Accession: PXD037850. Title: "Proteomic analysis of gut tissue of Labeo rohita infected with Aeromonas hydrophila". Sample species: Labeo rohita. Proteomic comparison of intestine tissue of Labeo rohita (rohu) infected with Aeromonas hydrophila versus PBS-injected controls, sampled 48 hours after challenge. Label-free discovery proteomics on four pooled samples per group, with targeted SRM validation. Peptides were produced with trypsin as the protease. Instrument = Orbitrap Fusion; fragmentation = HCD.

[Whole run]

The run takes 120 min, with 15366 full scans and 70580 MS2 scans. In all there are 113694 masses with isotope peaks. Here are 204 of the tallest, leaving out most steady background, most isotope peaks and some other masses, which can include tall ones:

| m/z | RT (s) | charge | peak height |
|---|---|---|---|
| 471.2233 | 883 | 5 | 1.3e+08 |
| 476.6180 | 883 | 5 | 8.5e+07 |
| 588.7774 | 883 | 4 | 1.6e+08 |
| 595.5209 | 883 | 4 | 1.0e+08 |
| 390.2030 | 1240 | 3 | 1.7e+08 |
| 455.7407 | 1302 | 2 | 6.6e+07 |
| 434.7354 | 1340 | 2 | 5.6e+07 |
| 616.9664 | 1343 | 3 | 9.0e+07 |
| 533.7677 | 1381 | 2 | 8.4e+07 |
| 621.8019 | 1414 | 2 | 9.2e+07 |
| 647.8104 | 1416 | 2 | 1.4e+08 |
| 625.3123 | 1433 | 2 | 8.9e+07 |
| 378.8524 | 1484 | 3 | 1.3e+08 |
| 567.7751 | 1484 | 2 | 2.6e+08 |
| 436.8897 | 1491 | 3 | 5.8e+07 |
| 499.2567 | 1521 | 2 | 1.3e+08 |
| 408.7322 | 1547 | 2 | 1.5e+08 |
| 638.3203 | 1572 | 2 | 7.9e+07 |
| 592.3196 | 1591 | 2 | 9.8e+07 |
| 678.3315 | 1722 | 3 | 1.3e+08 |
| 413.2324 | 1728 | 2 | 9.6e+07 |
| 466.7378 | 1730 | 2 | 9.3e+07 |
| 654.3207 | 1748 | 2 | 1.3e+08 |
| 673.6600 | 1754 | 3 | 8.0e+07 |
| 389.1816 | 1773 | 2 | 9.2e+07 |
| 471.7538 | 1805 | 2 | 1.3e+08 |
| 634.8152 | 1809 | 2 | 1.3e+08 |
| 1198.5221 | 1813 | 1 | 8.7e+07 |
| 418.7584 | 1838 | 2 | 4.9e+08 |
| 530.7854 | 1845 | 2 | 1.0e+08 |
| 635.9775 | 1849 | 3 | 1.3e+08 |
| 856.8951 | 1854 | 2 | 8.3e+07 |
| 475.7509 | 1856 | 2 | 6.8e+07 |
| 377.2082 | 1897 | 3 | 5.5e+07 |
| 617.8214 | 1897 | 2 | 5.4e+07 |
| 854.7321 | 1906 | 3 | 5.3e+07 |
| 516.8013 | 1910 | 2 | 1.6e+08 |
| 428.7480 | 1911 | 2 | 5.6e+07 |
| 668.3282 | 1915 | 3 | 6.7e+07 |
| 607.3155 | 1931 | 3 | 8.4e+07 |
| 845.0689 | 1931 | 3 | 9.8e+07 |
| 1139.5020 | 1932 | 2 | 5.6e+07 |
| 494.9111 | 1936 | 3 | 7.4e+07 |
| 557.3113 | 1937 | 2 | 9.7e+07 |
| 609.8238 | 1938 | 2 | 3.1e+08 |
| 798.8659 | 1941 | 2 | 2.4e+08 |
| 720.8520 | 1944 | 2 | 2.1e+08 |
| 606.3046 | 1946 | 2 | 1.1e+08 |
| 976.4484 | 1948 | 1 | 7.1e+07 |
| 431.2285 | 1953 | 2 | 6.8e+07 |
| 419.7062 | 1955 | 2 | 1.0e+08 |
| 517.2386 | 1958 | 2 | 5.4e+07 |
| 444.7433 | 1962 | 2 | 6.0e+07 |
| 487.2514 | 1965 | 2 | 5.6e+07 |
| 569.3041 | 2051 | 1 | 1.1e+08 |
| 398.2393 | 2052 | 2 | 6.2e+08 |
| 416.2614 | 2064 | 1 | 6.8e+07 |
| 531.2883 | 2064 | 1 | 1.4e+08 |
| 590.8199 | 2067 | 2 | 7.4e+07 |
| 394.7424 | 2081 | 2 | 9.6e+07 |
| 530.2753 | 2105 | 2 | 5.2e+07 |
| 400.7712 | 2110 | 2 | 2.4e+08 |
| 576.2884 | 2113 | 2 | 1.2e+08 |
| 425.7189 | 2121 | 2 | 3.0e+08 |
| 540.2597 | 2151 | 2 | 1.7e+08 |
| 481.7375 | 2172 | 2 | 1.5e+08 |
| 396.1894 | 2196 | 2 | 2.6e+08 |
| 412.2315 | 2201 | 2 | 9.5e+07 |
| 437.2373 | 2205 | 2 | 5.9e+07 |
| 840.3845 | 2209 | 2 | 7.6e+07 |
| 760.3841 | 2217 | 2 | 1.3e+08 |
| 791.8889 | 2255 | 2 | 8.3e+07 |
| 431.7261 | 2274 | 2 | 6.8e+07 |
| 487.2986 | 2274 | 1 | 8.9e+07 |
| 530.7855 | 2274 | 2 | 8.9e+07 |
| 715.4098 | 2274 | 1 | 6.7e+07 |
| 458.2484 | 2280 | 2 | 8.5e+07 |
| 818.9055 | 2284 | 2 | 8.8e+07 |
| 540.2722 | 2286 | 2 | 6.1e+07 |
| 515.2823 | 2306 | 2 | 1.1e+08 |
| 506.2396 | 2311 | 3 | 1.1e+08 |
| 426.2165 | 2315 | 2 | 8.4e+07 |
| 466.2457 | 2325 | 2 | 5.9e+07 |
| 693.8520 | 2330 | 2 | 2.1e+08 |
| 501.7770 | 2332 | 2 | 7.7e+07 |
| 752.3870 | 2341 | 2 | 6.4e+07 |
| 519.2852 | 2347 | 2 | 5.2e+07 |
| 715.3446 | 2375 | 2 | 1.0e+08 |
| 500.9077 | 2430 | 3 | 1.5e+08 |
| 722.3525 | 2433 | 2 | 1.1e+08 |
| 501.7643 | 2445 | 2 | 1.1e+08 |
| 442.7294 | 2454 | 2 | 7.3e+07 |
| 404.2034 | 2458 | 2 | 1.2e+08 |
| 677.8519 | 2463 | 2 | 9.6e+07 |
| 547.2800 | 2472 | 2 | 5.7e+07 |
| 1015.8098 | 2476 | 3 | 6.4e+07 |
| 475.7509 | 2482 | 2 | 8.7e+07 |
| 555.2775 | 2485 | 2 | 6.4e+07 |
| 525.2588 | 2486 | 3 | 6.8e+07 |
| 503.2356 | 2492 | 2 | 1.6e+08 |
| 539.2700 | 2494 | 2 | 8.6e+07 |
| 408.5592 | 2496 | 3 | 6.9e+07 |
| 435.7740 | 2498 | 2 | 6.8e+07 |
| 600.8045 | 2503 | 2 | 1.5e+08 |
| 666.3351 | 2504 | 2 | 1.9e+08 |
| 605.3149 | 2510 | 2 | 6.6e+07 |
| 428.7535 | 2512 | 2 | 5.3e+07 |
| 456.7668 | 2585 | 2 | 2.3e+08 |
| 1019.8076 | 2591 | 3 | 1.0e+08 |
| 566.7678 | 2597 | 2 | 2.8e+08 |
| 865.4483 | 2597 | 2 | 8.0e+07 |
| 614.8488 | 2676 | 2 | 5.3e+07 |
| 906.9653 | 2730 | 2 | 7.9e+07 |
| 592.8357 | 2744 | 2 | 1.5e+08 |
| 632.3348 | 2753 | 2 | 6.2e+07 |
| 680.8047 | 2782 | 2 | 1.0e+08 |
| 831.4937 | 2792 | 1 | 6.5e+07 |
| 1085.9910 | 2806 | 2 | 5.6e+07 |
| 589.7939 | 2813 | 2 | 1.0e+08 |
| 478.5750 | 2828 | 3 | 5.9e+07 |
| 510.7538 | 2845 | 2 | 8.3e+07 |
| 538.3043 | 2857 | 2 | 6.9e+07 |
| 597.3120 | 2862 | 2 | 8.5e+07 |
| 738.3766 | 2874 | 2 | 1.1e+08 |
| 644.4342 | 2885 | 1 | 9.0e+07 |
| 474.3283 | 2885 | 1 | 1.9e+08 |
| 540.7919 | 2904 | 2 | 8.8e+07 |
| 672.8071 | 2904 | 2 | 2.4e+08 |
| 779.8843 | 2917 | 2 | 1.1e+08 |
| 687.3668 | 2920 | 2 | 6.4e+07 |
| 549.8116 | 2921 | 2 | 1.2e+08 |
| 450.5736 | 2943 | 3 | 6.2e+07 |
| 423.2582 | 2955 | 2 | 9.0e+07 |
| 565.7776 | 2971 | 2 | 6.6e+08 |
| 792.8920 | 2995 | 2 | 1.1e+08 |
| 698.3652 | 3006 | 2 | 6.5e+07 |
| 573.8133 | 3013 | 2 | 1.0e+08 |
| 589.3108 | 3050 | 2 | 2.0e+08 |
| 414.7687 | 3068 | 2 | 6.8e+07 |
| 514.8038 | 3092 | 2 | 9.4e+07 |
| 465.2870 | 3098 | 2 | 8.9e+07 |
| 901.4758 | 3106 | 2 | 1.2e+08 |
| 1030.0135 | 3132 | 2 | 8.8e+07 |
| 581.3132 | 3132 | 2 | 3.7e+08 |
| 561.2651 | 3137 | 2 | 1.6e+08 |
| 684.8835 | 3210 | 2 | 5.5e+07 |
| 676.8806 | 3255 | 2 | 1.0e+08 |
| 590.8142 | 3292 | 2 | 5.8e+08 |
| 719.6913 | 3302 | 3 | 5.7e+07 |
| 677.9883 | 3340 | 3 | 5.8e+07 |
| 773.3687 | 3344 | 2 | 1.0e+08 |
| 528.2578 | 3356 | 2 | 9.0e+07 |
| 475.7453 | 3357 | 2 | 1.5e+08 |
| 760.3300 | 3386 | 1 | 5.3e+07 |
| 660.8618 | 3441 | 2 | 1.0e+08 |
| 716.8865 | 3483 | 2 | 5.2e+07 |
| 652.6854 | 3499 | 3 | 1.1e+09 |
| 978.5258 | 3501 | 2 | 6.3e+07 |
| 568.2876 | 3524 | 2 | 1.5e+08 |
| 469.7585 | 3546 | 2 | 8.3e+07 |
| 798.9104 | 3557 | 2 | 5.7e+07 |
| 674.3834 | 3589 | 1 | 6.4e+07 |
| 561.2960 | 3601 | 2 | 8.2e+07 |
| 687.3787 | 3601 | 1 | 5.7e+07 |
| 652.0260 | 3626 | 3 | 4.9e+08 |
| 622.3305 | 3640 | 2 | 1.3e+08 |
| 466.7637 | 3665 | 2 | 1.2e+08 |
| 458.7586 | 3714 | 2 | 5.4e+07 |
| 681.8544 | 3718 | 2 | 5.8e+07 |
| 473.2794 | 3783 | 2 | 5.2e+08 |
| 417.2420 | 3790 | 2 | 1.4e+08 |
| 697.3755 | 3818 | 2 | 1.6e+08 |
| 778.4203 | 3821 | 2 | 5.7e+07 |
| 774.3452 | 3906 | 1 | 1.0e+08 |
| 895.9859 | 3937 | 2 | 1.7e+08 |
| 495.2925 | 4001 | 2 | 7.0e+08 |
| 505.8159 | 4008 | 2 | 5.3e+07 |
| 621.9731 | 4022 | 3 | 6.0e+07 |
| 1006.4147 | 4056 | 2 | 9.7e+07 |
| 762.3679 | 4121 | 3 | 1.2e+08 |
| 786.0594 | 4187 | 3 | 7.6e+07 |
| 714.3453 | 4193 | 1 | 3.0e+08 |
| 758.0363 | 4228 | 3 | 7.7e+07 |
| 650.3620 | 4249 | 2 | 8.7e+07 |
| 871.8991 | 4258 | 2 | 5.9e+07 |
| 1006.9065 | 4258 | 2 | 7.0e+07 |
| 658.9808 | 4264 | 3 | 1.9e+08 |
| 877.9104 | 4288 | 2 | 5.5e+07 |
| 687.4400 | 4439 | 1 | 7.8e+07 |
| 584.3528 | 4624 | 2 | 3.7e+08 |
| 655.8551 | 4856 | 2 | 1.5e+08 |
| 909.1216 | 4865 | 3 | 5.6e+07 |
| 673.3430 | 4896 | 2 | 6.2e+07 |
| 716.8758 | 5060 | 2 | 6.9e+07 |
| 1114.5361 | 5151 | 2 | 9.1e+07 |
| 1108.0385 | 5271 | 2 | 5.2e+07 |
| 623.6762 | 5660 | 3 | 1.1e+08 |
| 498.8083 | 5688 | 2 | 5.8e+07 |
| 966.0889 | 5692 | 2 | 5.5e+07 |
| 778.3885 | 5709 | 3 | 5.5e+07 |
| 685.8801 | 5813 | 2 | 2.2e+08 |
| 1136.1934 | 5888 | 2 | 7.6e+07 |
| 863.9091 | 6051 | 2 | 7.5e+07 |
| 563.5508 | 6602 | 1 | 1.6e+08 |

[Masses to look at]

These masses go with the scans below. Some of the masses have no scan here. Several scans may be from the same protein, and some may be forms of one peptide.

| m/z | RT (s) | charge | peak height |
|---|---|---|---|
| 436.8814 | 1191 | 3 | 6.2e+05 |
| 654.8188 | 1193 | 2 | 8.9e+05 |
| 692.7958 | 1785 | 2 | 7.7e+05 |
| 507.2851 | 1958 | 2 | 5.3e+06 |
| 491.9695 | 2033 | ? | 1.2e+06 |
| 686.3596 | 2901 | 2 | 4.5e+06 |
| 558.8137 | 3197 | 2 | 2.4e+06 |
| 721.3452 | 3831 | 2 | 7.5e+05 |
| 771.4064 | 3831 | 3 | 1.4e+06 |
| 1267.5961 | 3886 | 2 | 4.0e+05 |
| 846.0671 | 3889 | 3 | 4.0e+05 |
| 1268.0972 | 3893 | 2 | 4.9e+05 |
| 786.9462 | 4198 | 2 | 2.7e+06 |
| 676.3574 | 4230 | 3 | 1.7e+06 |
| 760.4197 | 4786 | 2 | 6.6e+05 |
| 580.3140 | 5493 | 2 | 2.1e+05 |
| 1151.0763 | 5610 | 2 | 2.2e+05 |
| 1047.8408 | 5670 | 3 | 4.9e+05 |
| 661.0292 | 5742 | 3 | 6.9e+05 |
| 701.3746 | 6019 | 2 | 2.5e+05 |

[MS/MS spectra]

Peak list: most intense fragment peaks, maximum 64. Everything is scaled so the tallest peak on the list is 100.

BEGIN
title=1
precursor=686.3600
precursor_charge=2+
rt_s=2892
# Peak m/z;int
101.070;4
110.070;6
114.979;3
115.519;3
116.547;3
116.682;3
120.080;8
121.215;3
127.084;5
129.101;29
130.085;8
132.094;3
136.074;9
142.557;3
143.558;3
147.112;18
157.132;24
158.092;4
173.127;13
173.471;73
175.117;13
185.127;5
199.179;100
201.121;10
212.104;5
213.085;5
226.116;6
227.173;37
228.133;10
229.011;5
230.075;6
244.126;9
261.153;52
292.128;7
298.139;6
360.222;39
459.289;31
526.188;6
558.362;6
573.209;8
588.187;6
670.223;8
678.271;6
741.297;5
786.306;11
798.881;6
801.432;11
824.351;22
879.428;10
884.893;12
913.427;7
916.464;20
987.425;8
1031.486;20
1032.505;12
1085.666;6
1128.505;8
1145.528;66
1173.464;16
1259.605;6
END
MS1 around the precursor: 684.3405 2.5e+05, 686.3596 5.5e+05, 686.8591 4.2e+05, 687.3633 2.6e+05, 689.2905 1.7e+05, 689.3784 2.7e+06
Rank 1: LLNDDDQVVVNK (prob. 99%)
Source protein: Junction plakoglobin-like protein (ROHU_022146, A0A498L5X3)
Ion assignments: 101.070 imm. Q | 129.101 y1-H2O | 130.085 y1-NH3 | 147.112 y1 | 199.179 a2 | 227.173 b2 | 228.133 int. LN | 230.075 int. ND | 244.126 y2-NH3 | 261.153 y2 | 360.222 y3 | 459.289 y4 | 558.362 y5 | 801.432 y7 | 913.427 b8 | 916.464 y8 | 1031.486 y9 | 1128.505 y10-NH3 | 1145.528 y10

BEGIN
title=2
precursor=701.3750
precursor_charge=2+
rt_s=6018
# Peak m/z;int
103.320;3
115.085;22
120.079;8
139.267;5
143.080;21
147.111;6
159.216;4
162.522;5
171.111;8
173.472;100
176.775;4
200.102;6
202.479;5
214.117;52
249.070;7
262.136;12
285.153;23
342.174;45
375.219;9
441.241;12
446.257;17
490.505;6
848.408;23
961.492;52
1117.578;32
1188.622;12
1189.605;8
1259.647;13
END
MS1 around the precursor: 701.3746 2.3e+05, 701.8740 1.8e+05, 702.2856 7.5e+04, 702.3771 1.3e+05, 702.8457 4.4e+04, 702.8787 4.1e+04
Rank 1: (+43.01)-VAAGVLC(+57.02)ELALDK (prob. 90%)
Source protein: Junction plakoglobin-like protein (ROHU_022146, A0A498L5X3)
Ion assignments: 115.085 a1 | 143.080 b1 | 147.111 y1 | 200.102 int. AAG | 214.117 b2 | 262.136 y2 | 285.153 b3 | 342.174 b4 | 375.219 y3 | 441.241 b5 | 446.257 y4 | 848.408 y7 | 961.492 y8 | 1117.578 y10 | 1188.622 y11 | 1259.647 y12

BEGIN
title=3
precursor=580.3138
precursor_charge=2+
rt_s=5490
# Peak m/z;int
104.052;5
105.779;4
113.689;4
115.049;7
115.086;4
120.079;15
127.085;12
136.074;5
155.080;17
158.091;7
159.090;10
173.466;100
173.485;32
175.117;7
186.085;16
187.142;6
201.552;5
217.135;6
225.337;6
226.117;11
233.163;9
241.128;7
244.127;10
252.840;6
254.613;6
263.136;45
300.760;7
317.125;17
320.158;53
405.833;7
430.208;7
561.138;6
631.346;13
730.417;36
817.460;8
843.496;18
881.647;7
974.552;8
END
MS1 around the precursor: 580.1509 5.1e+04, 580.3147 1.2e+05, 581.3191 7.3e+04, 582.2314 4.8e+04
Rank 1: (+43.01)-AAMIVNQLTR (prob. 85%); else another sequence or form (prob. 15%)
Source protein: Junction plakoglobin-like protein (ROHU_022146, A0A498L5X3)
Ion assignments: 104.052 imm. M | 115.049 b1 | 158.091 a2 | 175.117 y1 | 186.085 b2 | 317.125 b3 | 430.208 b4 | 631.346 y5 | 730.417 y6 | 843.496 y7

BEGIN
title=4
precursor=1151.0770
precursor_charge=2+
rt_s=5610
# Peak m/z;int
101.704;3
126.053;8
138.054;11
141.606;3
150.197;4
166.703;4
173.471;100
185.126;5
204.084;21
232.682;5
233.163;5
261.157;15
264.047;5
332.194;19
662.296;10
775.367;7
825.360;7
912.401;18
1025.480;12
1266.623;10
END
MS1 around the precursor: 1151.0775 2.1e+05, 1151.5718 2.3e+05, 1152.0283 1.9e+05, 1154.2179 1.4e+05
Rank 1: FLAITTDC(+57.02)LQLLSYGNQESK (prob. 90%)
Source protein: Junction plakoglobin-like protein (ROHU_022146, A0A498L5X3)
Ion assignments: 233.163 a2 | 261.157 b2 | 332.194 b3 | 662.296 y6 | 825.360 y7 | 912.401 y8 | 1025.480 y9 | 1266.623 y11

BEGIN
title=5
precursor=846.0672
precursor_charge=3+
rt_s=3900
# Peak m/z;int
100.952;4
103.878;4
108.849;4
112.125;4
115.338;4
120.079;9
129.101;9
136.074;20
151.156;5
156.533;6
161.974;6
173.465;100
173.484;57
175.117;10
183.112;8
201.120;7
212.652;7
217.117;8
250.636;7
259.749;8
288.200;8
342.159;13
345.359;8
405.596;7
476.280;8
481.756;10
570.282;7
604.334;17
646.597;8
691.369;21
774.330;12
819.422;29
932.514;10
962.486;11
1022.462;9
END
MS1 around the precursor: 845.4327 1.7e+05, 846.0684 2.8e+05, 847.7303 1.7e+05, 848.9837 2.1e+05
Rank 1: VTEWQQSYYGTDSGIQSGATTVR via the M+2 peak (prob. 90%)
Source protein: Junction plakoglobin-like protein (ROHU_022146, A0A498L5X3)
Ion assignments: 136.074 imm. Y | 175.117 y1 | 183.112 b2-H2O | 201.120 b2 | 476.280 y4 | 604.334 y6 | 691.369 y7 | 819.422 y8 | 932.514 y9 | 1022.462 b8

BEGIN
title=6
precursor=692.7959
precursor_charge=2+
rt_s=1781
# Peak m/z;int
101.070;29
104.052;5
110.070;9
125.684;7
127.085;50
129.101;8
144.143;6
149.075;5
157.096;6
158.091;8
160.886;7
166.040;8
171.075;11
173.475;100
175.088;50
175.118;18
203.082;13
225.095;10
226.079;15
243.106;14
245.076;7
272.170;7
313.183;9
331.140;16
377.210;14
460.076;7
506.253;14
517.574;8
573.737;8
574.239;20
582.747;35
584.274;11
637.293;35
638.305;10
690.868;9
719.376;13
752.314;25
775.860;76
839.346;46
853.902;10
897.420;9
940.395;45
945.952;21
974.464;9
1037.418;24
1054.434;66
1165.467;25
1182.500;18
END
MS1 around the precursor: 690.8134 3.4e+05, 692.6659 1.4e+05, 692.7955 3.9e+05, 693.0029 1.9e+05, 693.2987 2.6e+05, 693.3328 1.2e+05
Rank 1: AMQNTSDMETTR (prob. 99%)
Source protein: Junction plakoglobin-like protein (ROHU_022146, A0A498L5X3)
Ion assignments: 101.070 imm. Q | 104.052 imm. M | 158.091 y1-NH3 | 175.088 a2 | 175.118 y1 | 203.082 b2 | 243.106 int. QN | 331.140 b3 | 377.210 y3 | 506.253 y4 | 582.747 y10-H2O^2+ | 637.293 y5 | 752.314 y6 | 839.346 y7 | 940.395 y8 | 1037.418 y9-NH3 | 1054.434 y9 | 1165.467 y10-NH3 | 1182.500 y10

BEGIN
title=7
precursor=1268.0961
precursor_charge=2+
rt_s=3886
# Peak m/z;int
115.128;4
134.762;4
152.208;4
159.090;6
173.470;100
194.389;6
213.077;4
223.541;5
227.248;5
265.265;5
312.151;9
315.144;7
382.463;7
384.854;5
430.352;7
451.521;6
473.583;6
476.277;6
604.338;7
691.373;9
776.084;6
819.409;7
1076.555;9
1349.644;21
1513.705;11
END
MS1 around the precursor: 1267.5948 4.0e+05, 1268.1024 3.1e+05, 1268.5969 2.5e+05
Rank 1: VTEWQQSYYGTDSGIQSGATTVR via the M+1 peak (prob. 60%); else another sequence or form (prob. 40%)
Source protein: Junction plakoglobin-like protein (ROHU_022146, A0A498L5X3), if the peptide is right
Ion assignments: 159.090 imm. W | 312.151 b3-H2O | 476.277 y4 | 604.338 y6 | 691.373 y7 | 819.409 y8 | 1076.555 y11 | 1349.644 y14

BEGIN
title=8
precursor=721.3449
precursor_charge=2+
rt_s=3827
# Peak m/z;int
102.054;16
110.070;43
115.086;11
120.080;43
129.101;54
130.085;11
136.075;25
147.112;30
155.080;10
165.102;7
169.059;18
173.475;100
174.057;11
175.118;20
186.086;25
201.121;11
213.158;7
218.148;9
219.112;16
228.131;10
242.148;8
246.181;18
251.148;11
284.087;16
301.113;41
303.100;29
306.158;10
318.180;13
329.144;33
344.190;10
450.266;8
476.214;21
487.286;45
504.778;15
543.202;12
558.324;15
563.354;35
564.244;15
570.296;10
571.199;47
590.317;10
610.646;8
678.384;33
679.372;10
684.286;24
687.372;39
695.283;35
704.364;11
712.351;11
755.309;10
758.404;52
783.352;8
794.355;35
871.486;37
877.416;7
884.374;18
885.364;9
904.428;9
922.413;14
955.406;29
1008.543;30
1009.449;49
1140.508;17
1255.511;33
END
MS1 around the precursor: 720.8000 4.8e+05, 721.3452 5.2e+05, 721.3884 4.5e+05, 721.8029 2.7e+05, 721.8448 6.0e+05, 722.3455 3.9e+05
Rank 1: (+42.01)-MEMHLAEAPGSVK (prob. 99%)
Source protein: Junction plakoglobin-like protein (ROHU_022146, A0A498L5X3)
Ion assignments: 102.054 imm. E | 110.070 imm. H | 129.101 y1-H2O | 130.085 y1-NH3 | 147.112 y1 | 174.057 b1 | 246.181 y2 | 303.100 b2 | 344.190 y7^2+ | 487.286 y5 | 504.778 y10^2+ | 543.202 a4 | 558.324 y6 | 570.296 y11^2+ | 571.199 b4 | 684.286 b5 | 687.372 y7 | 712.351 p-H2O^2+ | 755.309 b6 | 758.404 y8 | 871.486 y9 | 884.374 b7 | 955.406 b8 | 1008.543 y10
Likely also present: GQDMSQVMEEMR [z=2] - 175.118 y1 | 186.086 b2 | 301.113 b3 | 306.158 y2 | 564.244 y4 | 695.283 y5 | 794.355 y6 | 922.413 y7 | 1255.511 y10

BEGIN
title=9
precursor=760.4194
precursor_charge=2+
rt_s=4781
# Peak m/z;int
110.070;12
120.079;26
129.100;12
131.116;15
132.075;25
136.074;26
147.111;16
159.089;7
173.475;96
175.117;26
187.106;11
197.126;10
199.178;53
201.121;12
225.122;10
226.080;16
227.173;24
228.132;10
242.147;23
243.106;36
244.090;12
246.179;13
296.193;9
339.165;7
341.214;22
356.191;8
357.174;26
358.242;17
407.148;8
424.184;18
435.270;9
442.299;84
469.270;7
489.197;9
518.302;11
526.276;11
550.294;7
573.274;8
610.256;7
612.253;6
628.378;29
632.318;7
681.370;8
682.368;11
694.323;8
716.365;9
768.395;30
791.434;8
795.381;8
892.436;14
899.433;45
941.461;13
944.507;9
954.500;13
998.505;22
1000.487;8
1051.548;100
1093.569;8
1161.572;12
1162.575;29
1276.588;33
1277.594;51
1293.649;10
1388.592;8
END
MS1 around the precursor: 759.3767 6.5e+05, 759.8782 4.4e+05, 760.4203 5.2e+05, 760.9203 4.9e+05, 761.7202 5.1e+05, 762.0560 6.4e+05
Rank 1: LLNQPYYWPVVK (prob. 99%)
Source protein: Junction plakoglobin-like protein (ROHU_022146, A0A498L5X3)
Ion assignments: 129.100 y1-H2O | 136.074 imm. Y | 147.111 y1 | 159.089 imm. W | 199.178 a2 | 227.173 b2 | 246.179 y2 | 296.193 int. PVV | 341.214 b3 | 356.191 int. LNQ | 424.184 int. PYY | 442.299 y4 | 469.270 b4 | 526.276 y8^2+ | 610.256 int. PYYW | 628.378 y5 | 791.434 y6 | 892.436 b7 | 954.500 y7 | 1051.548 y8 | 1162.575 y9-NH3 | 1293.649 y10
Likely also present: IQDYVMSYPFVR [z=2] - 175.117 y1 | 242.147 b2 | 357.174 b3 | 518.302 y4 | 768.395 y6 | 899.433 y7 | 998.505 y8 | 1276.588 y10

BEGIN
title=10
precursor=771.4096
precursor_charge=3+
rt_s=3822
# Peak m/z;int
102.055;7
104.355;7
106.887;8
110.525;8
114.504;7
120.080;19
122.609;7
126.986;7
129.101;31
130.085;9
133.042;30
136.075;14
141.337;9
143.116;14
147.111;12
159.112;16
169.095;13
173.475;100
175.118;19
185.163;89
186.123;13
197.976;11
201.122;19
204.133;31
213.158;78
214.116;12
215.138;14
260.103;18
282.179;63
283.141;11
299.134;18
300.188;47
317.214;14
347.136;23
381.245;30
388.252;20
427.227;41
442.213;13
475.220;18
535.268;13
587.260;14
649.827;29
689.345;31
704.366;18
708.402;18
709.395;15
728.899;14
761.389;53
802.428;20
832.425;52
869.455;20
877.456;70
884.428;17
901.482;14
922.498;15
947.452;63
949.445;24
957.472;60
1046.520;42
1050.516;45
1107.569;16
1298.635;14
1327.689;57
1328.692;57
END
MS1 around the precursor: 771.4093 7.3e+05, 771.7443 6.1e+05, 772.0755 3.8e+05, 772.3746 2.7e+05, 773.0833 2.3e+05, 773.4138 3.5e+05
Rank 1: VLSVC(+57.02)PSNKPAIVDAGGMQALGK (prob. 99%)
Source protein: Junction plakoglobin-like protein (ROHU_022146, A0A498L5X3)
Ion assignments: 129.101 y1-H2O | 130.085 y1-NH3 | 133.042 imm. C(cam) | 147.111 y1 | 159.112 y3^2+ | 169.095 int. PA | 185.163 a2 | 186.123 y2-H2O | 201.122 int. LS | 204.133 y2 | 213.158 b2 | 260.103 int. VC(+57.02) | 282.179 b3-H2O | 299.134 int. PSN | 300.188 b3 | 317.214 y3 | 347.136 int. SVC(+57.02) | 381.245 b4-H2O | 388.252 y4 | 427.227 int. PSNK | 704.366 y7 | 761.389 y8 | 832.425 y9 | 877.456 y18^2+ | 947.452 y10 | 957.472 y19^2+ | 1046.520 y11 | 1050.516 y21^2+ | 1327.689 y14 | 1328.692 y14 isotope

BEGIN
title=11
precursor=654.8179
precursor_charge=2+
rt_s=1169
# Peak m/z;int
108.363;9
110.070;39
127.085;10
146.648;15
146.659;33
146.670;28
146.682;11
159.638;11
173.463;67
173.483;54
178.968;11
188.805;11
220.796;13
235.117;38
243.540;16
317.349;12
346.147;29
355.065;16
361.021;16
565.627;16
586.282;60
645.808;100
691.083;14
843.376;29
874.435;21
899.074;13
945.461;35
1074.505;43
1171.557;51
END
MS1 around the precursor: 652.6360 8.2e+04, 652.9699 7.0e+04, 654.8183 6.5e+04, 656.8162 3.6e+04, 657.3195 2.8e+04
Rank 1: HPEAESAQNAVR (prob. 90%)
Source protein: Junction plakoglobin-like protein (ROHU_022146, A0A498L5X3)
Ion assignments: 110.070 imm. H | 235.117 b2 | 346.147 b3-H2O | 586.282 y11^2+ | 645.808 p-H2O^2+ | 874.435 y8 | 945.461 y9 | 1074.505 y10 | 1171.557 y11

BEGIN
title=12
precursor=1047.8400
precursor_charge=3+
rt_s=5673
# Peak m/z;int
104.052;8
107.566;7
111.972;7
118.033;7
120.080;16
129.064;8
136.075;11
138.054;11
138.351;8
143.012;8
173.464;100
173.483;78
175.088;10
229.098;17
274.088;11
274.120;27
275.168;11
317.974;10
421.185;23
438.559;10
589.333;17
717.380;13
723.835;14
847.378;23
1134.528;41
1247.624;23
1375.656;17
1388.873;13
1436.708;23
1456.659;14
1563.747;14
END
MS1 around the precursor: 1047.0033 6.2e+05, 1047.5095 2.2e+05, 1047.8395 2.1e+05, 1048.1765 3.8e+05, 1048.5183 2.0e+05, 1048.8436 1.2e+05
Rank 1: AAMFPETVMEGTSILSTQIDSSQQTNVQK (prob. 90%)
Source protein: Junction plakoglobin-like protein (ROHU_022146, A0A498L5X3)
Ion assignments: 104.052 imm. M | 120.080 imm. F | 274.120 b3 | 275.168 y2 | 421.185 b4 | 589.333 y5 | 717.380 y6 | 847.378 b8 | 1134.528 y10 | 1247.624 y11 | 1375.656 y12 | 1563.747 y14

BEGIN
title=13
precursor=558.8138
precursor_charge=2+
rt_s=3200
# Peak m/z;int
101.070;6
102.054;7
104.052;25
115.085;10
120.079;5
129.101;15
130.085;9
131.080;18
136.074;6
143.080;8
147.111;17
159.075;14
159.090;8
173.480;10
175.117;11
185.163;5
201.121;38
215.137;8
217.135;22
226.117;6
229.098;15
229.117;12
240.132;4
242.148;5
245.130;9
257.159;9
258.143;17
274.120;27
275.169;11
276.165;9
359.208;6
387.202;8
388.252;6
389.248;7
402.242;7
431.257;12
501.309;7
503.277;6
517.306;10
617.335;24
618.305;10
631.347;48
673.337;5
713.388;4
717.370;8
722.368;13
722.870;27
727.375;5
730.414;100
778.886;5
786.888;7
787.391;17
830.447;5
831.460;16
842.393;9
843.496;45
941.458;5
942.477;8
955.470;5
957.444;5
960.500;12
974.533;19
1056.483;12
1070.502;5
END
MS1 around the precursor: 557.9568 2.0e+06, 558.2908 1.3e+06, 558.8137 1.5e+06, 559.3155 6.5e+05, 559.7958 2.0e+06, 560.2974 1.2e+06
Against scan 3, this peptide measures about 43.00 Da lighter. Shared peaks include that scan's y1, y5, y6 and y7. Shifted by that mass: scan 3's b2 to 143.080, b3 to 274.120, b4 to 387.202.
Rank 1: AAMIVNQLTR (prob. 99%)
Source protein: Junction plakoglobin-like protein (ROHU_022146, A0A498L5X3)
Ion assignments: 101.070 imm. Q | 104.052 imm. M | 115.085 a2 | 143.080 b2 | 175.117 y1 | 274.120 b3 | 276.165 y2 | 359.208 a4 | 387.202 b4 | 389.248 y3 | 517.306 y4 | 631.347 y5 | 713.388 y6-NH3 | 730.414 y6 | 843.496 y7 | 974.533 y8
Likely also present: VEVERDNLVDDLQK [z=3] - 147.111 y1 | 229.117 b2 | 275.169 y2 | 388.252 y3 | 503.277 y4 | 618.305 y5 | 717.370 y6 | 842.393 b7 | 955.470 b8

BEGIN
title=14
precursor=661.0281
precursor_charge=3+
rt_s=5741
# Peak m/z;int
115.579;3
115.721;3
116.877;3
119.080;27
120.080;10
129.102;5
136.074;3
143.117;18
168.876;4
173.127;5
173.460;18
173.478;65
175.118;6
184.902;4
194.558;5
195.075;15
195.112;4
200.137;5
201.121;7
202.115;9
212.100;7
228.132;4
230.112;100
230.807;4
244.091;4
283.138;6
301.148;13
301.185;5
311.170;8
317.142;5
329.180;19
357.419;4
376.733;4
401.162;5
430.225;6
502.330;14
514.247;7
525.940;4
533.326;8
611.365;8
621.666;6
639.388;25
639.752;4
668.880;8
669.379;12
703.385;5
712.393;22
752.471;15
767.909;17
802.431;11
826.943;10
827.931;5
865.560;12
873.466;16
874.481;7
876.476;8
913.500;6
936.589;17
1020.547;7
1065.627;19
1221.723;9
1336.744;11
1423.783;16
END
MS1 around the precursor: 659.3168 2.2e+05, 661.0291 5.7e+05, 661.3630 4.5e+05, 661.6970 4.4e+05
Rank 1: TQVTQSN(+0.98)GVEALIHTILR (prob. 99%)
Source protein: Junction plakoglobin-like protein (ROHU_022146, A0A498L5X3)
Ion assignments: 173.127 int. VT-CO | 175.118 y1 | 200.137 int. QV-CO | 201.121 int. VT | 202.115 a2 | 212.100 b2-H2O | 228.132 int. QV | 230.112 b2 | 301.185 a3 | 311.170 b3-H2O | 317.142 int. TQS | 329.180 b3 | 401.162 int. N(+0.98)GVE | 430.225 b4 | 502.330 y4 | 533.326 y9^2+ | 611.365 y11^2+ | 639.388 y5 | 668.880 y12^2+ | 669.379 y12^2+ isotope | 703.385 y13-H2O^2+ | 712.393 y13^2+ | 752.471 y6 | 767.909 y14-NH3^2+ | 826.943 y15^2+ | 865.560 y7 | 876.476 y16^2+ | 936.589 y8 | 1065.627 y9 | 1221.723 y11 | 1336.744 y12 | 1423.783 y13

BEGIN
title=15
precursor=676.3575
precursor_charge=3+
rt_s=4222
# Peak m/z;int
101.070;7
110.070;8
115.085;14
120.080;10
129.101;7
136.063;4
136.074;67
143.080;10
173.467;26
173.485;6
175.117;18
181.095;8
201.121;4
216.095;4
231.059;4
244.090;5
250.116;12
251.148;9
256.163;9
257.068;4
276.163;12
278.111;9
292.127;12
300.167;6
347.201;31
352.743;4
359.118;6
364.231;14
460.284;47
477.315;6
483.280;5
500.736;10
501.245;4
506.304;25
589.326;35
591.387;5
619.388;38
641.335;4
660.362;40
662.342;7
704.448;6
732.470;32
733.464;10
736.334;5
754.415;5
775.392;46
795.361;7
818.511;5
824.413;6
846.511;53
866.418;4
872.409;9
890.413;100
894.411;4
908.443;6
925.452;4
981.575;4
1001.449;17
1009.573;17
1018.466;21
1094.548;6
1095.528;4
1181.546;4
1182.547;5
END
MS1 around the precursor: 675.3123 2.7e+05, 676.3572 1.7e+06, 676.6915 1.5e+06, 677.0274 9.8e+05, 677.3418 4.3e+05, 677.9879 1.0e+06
Rank 1: AAIIHLINYQDDAELATR (prob. 99%)
Source protein: Junction plakoglobin-like protein (ROHU_022146, A0A498L5X3)
Ion assignments: 101.070 imm. Q | 110.070 imm. H | 115.085 a2 | 136.074 imm. Y | 143.080 b2 | 175.117 y1 | 216.095 int. QD-CO | 231.059 int. DD | 244.090 int. QD | 250.116 int. NY-CO | 251.148 int. IH | 256.163 b3 | 276.163 y2 | 278.111 int. NY | 292.127 int. YQ | 347.201 y3 | 359.118 int. QDD | 364.231 int. IIH | 460.284 y4 | 477.315 int. IIHL | 500.736 y9-H2O^2+ | 506.304 b5 | 589.326 y5 | 619.388 b6 | 660.362 y6 | 732.470 b7 | 775.392 y7 | 846.511 b8 | 872.409 y8-H2O | 890.413 y8 | 981.575 a9 | 1001.449 y9-NH3 | 1009.573 b9 | 1018.466 y9

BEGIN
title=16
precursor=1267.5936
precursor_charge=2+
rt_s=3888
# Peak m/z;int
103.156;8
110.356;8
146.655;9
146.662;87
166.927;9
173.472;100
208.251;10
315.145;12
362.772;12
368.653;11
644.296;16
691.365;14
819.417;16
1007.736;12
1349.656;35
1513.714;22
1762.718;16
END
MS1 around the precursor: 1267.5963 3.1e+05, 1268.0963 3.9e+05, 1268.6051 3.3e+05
Rank 1: VTEWQQSYYGTDSGIQSGATTVR (prob. 60%); else another sequence or form (prob. 40%)
Source protein: Junction plakoglobin-like protein (ROHU_022146, A0A498L5X3), if the peptide is right
Ion assignments: 644.296 b5 | 691.365 y7 | 819.417 y8 | 1349.656 y14

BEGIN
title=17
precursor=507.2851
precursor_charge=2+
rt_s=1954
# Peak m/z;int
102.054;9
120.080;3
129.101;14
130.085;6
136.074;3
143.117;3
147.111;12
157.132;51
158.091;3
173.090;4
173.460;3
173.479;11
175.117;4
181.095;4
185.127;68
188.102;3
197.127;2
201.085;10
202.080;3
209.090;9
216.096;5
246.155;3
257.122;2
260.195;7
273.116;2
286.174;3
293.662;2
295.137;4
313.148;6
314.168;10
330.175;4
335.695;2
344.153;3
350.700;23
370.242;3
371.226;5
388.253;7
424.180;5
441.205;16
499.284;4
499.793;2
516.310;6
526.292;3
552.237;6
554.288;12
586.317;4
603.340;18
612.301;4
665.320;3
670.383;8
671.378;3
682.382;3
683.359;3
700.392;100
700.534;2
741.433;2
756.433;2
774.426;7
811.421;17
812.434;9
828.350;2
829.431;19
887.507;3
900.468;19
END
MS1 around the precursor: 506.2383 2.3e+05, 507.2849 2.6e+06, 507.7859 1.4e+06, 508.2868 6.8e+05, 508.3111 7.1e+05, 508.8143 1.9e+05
Rank 1: LAEPSQQLK (prob. 99%)
Source protein: Junction plakoglobin-like protein (ROHU_022146, A0A498L5X3)
Ion assignments: 102.054 imm. E | 129.101 y1-H2O | 130.085 y1-NH3 | 147.111 y1 | 157.132 a2 | 173.090 int. AE-CO | 185.127 b2 | 188.102 int. SQ-CO | 201.085 int. AE | 216.096 int. SQ | 257.122 int. QQ | 260.195 y2 | 286.174 a3 | 293.662 y5-NH3^2+ | 295.137 int. PSQ-H2O | 313.148 int. PSQ | 314.168 b3 | 344.153 int. SQQ | 350.700 y6^2+ | 370.242 y3-H2O | 371.226 y3-NH3 | 388.253 y3 | 441.205 int. PSQQ | 499.284 y4-NH3 | 516.310 y4 | 554.288 int. PSQQL | 586.317 y5-NH3 | 603.340 y5 | 682.382 y6-H2O | 683.359 y6-NH3 | 700.392 y6 | 811.421 y7-H2O | 829.431 y7 | 900.468 y8

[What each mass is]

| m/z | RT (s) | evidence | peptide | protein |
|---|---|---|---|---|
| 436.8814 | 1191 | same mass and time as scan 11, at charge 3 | HPEAESAQNAVR | Junction plakoglobin-like protein (A0A498L5X3) |
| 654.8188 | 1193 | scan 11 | HPEAESAQNAVR | Junction plakoglobin-like protein (A0A498L5X3) |
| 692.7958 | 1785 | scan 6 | AMQNTSDMETTR | Junction plakoglobin-like protein (A0A498L5X3) |
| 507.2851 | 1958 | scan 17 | LAEPSQQLK | Junction plakoglobin-like protein (A0A498L5X3) |
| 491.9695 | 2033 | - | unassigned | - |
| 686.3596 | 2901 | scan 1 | LLNDDDQVVVNK | Junction plakoglobin-like protein (A0A498L5X3) |
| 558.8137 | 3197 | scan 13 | AAMIVNQLTR | Junction plakoglobin-like protein (A0A498L5X3) |
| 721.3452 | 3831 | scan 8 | (+42.01)-MEMHLAEAPGSVK | Junction plakoglobin-like protein (A0A498L5X3) |
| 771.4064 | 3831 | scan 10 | VLSVC(+57.02)PSNKPAIVDAGGMQALGK | Junction plakoglobin-like protein (A0A498L5X3) |
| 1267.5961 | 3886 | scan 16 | VTEWQQSYYGTDSGIQSGATTVR (uncertain) | Junction plakoglobin-like protein (A0A498L5X3), if the peptide is right |
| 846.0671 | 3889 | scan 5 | VTEWQQSYYGTDSGIQSGATTVR via the M+2 peak | Junction plakoglobin-like protein (A0A498L5X3) |
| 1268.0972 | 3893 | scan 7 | VTEWQQSYYGTDSGIQSGATTVR via the M+1 peak (uncertain) | Junction plakoglobin-like protein (A0A498L5X3), if the peptide is right |
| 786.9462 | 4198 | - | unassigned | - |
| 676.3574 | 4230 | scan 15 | AAIIHLINYQDDAELATR | Junction plakoglobin-like protein (A0A498L5X3) |
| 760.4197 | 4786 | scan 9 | LLNQPYYWPVVK | Junction plakoglobin-like protein (A0A498L5X3) |
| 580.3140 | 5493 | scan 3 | (+43.01)-AAMIVNQLTR | Junction plakoglobin-like protein (A0A498L5X3) |
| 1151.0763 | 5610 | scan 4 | FLAITTDC(+57.02)LQLLSYGNQESK | Junction plakoglobin-like protein (A0A498L5X3) |
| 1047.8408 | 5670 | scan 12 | AAMFPETVMEGTSILSTQIDSSQQTNVQK | Junction plakoglobin-like protein (A0A498L5X3) |
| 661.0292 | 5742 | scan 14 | TQVTQSN(+0.98)GVEALIHTILR | Junction plakoglobin-like protein (A0A498L5X3) |
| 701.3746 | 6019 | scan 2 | (+43.01)-VAAGVLC(+57.02)ELALDK | Junction plakoglobin-like protein (A0A498L5X3) |

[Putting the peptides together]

- Scans 1, 2, 3, 4, 5, 6, 8, 9, 10, 11, 12, 13, 14, 15 and 17: 14 peptides of Junction plakoglobin-like protein (ROHU_022146, A0A498L5X3). These scans cover residues 1-36, 76-131, 139-160, 181-192, 273-292, 326-348, 416-433, 455-466, 477-488 and 591-603 of its 731 residues. Scans 7 and 16 may belong here too.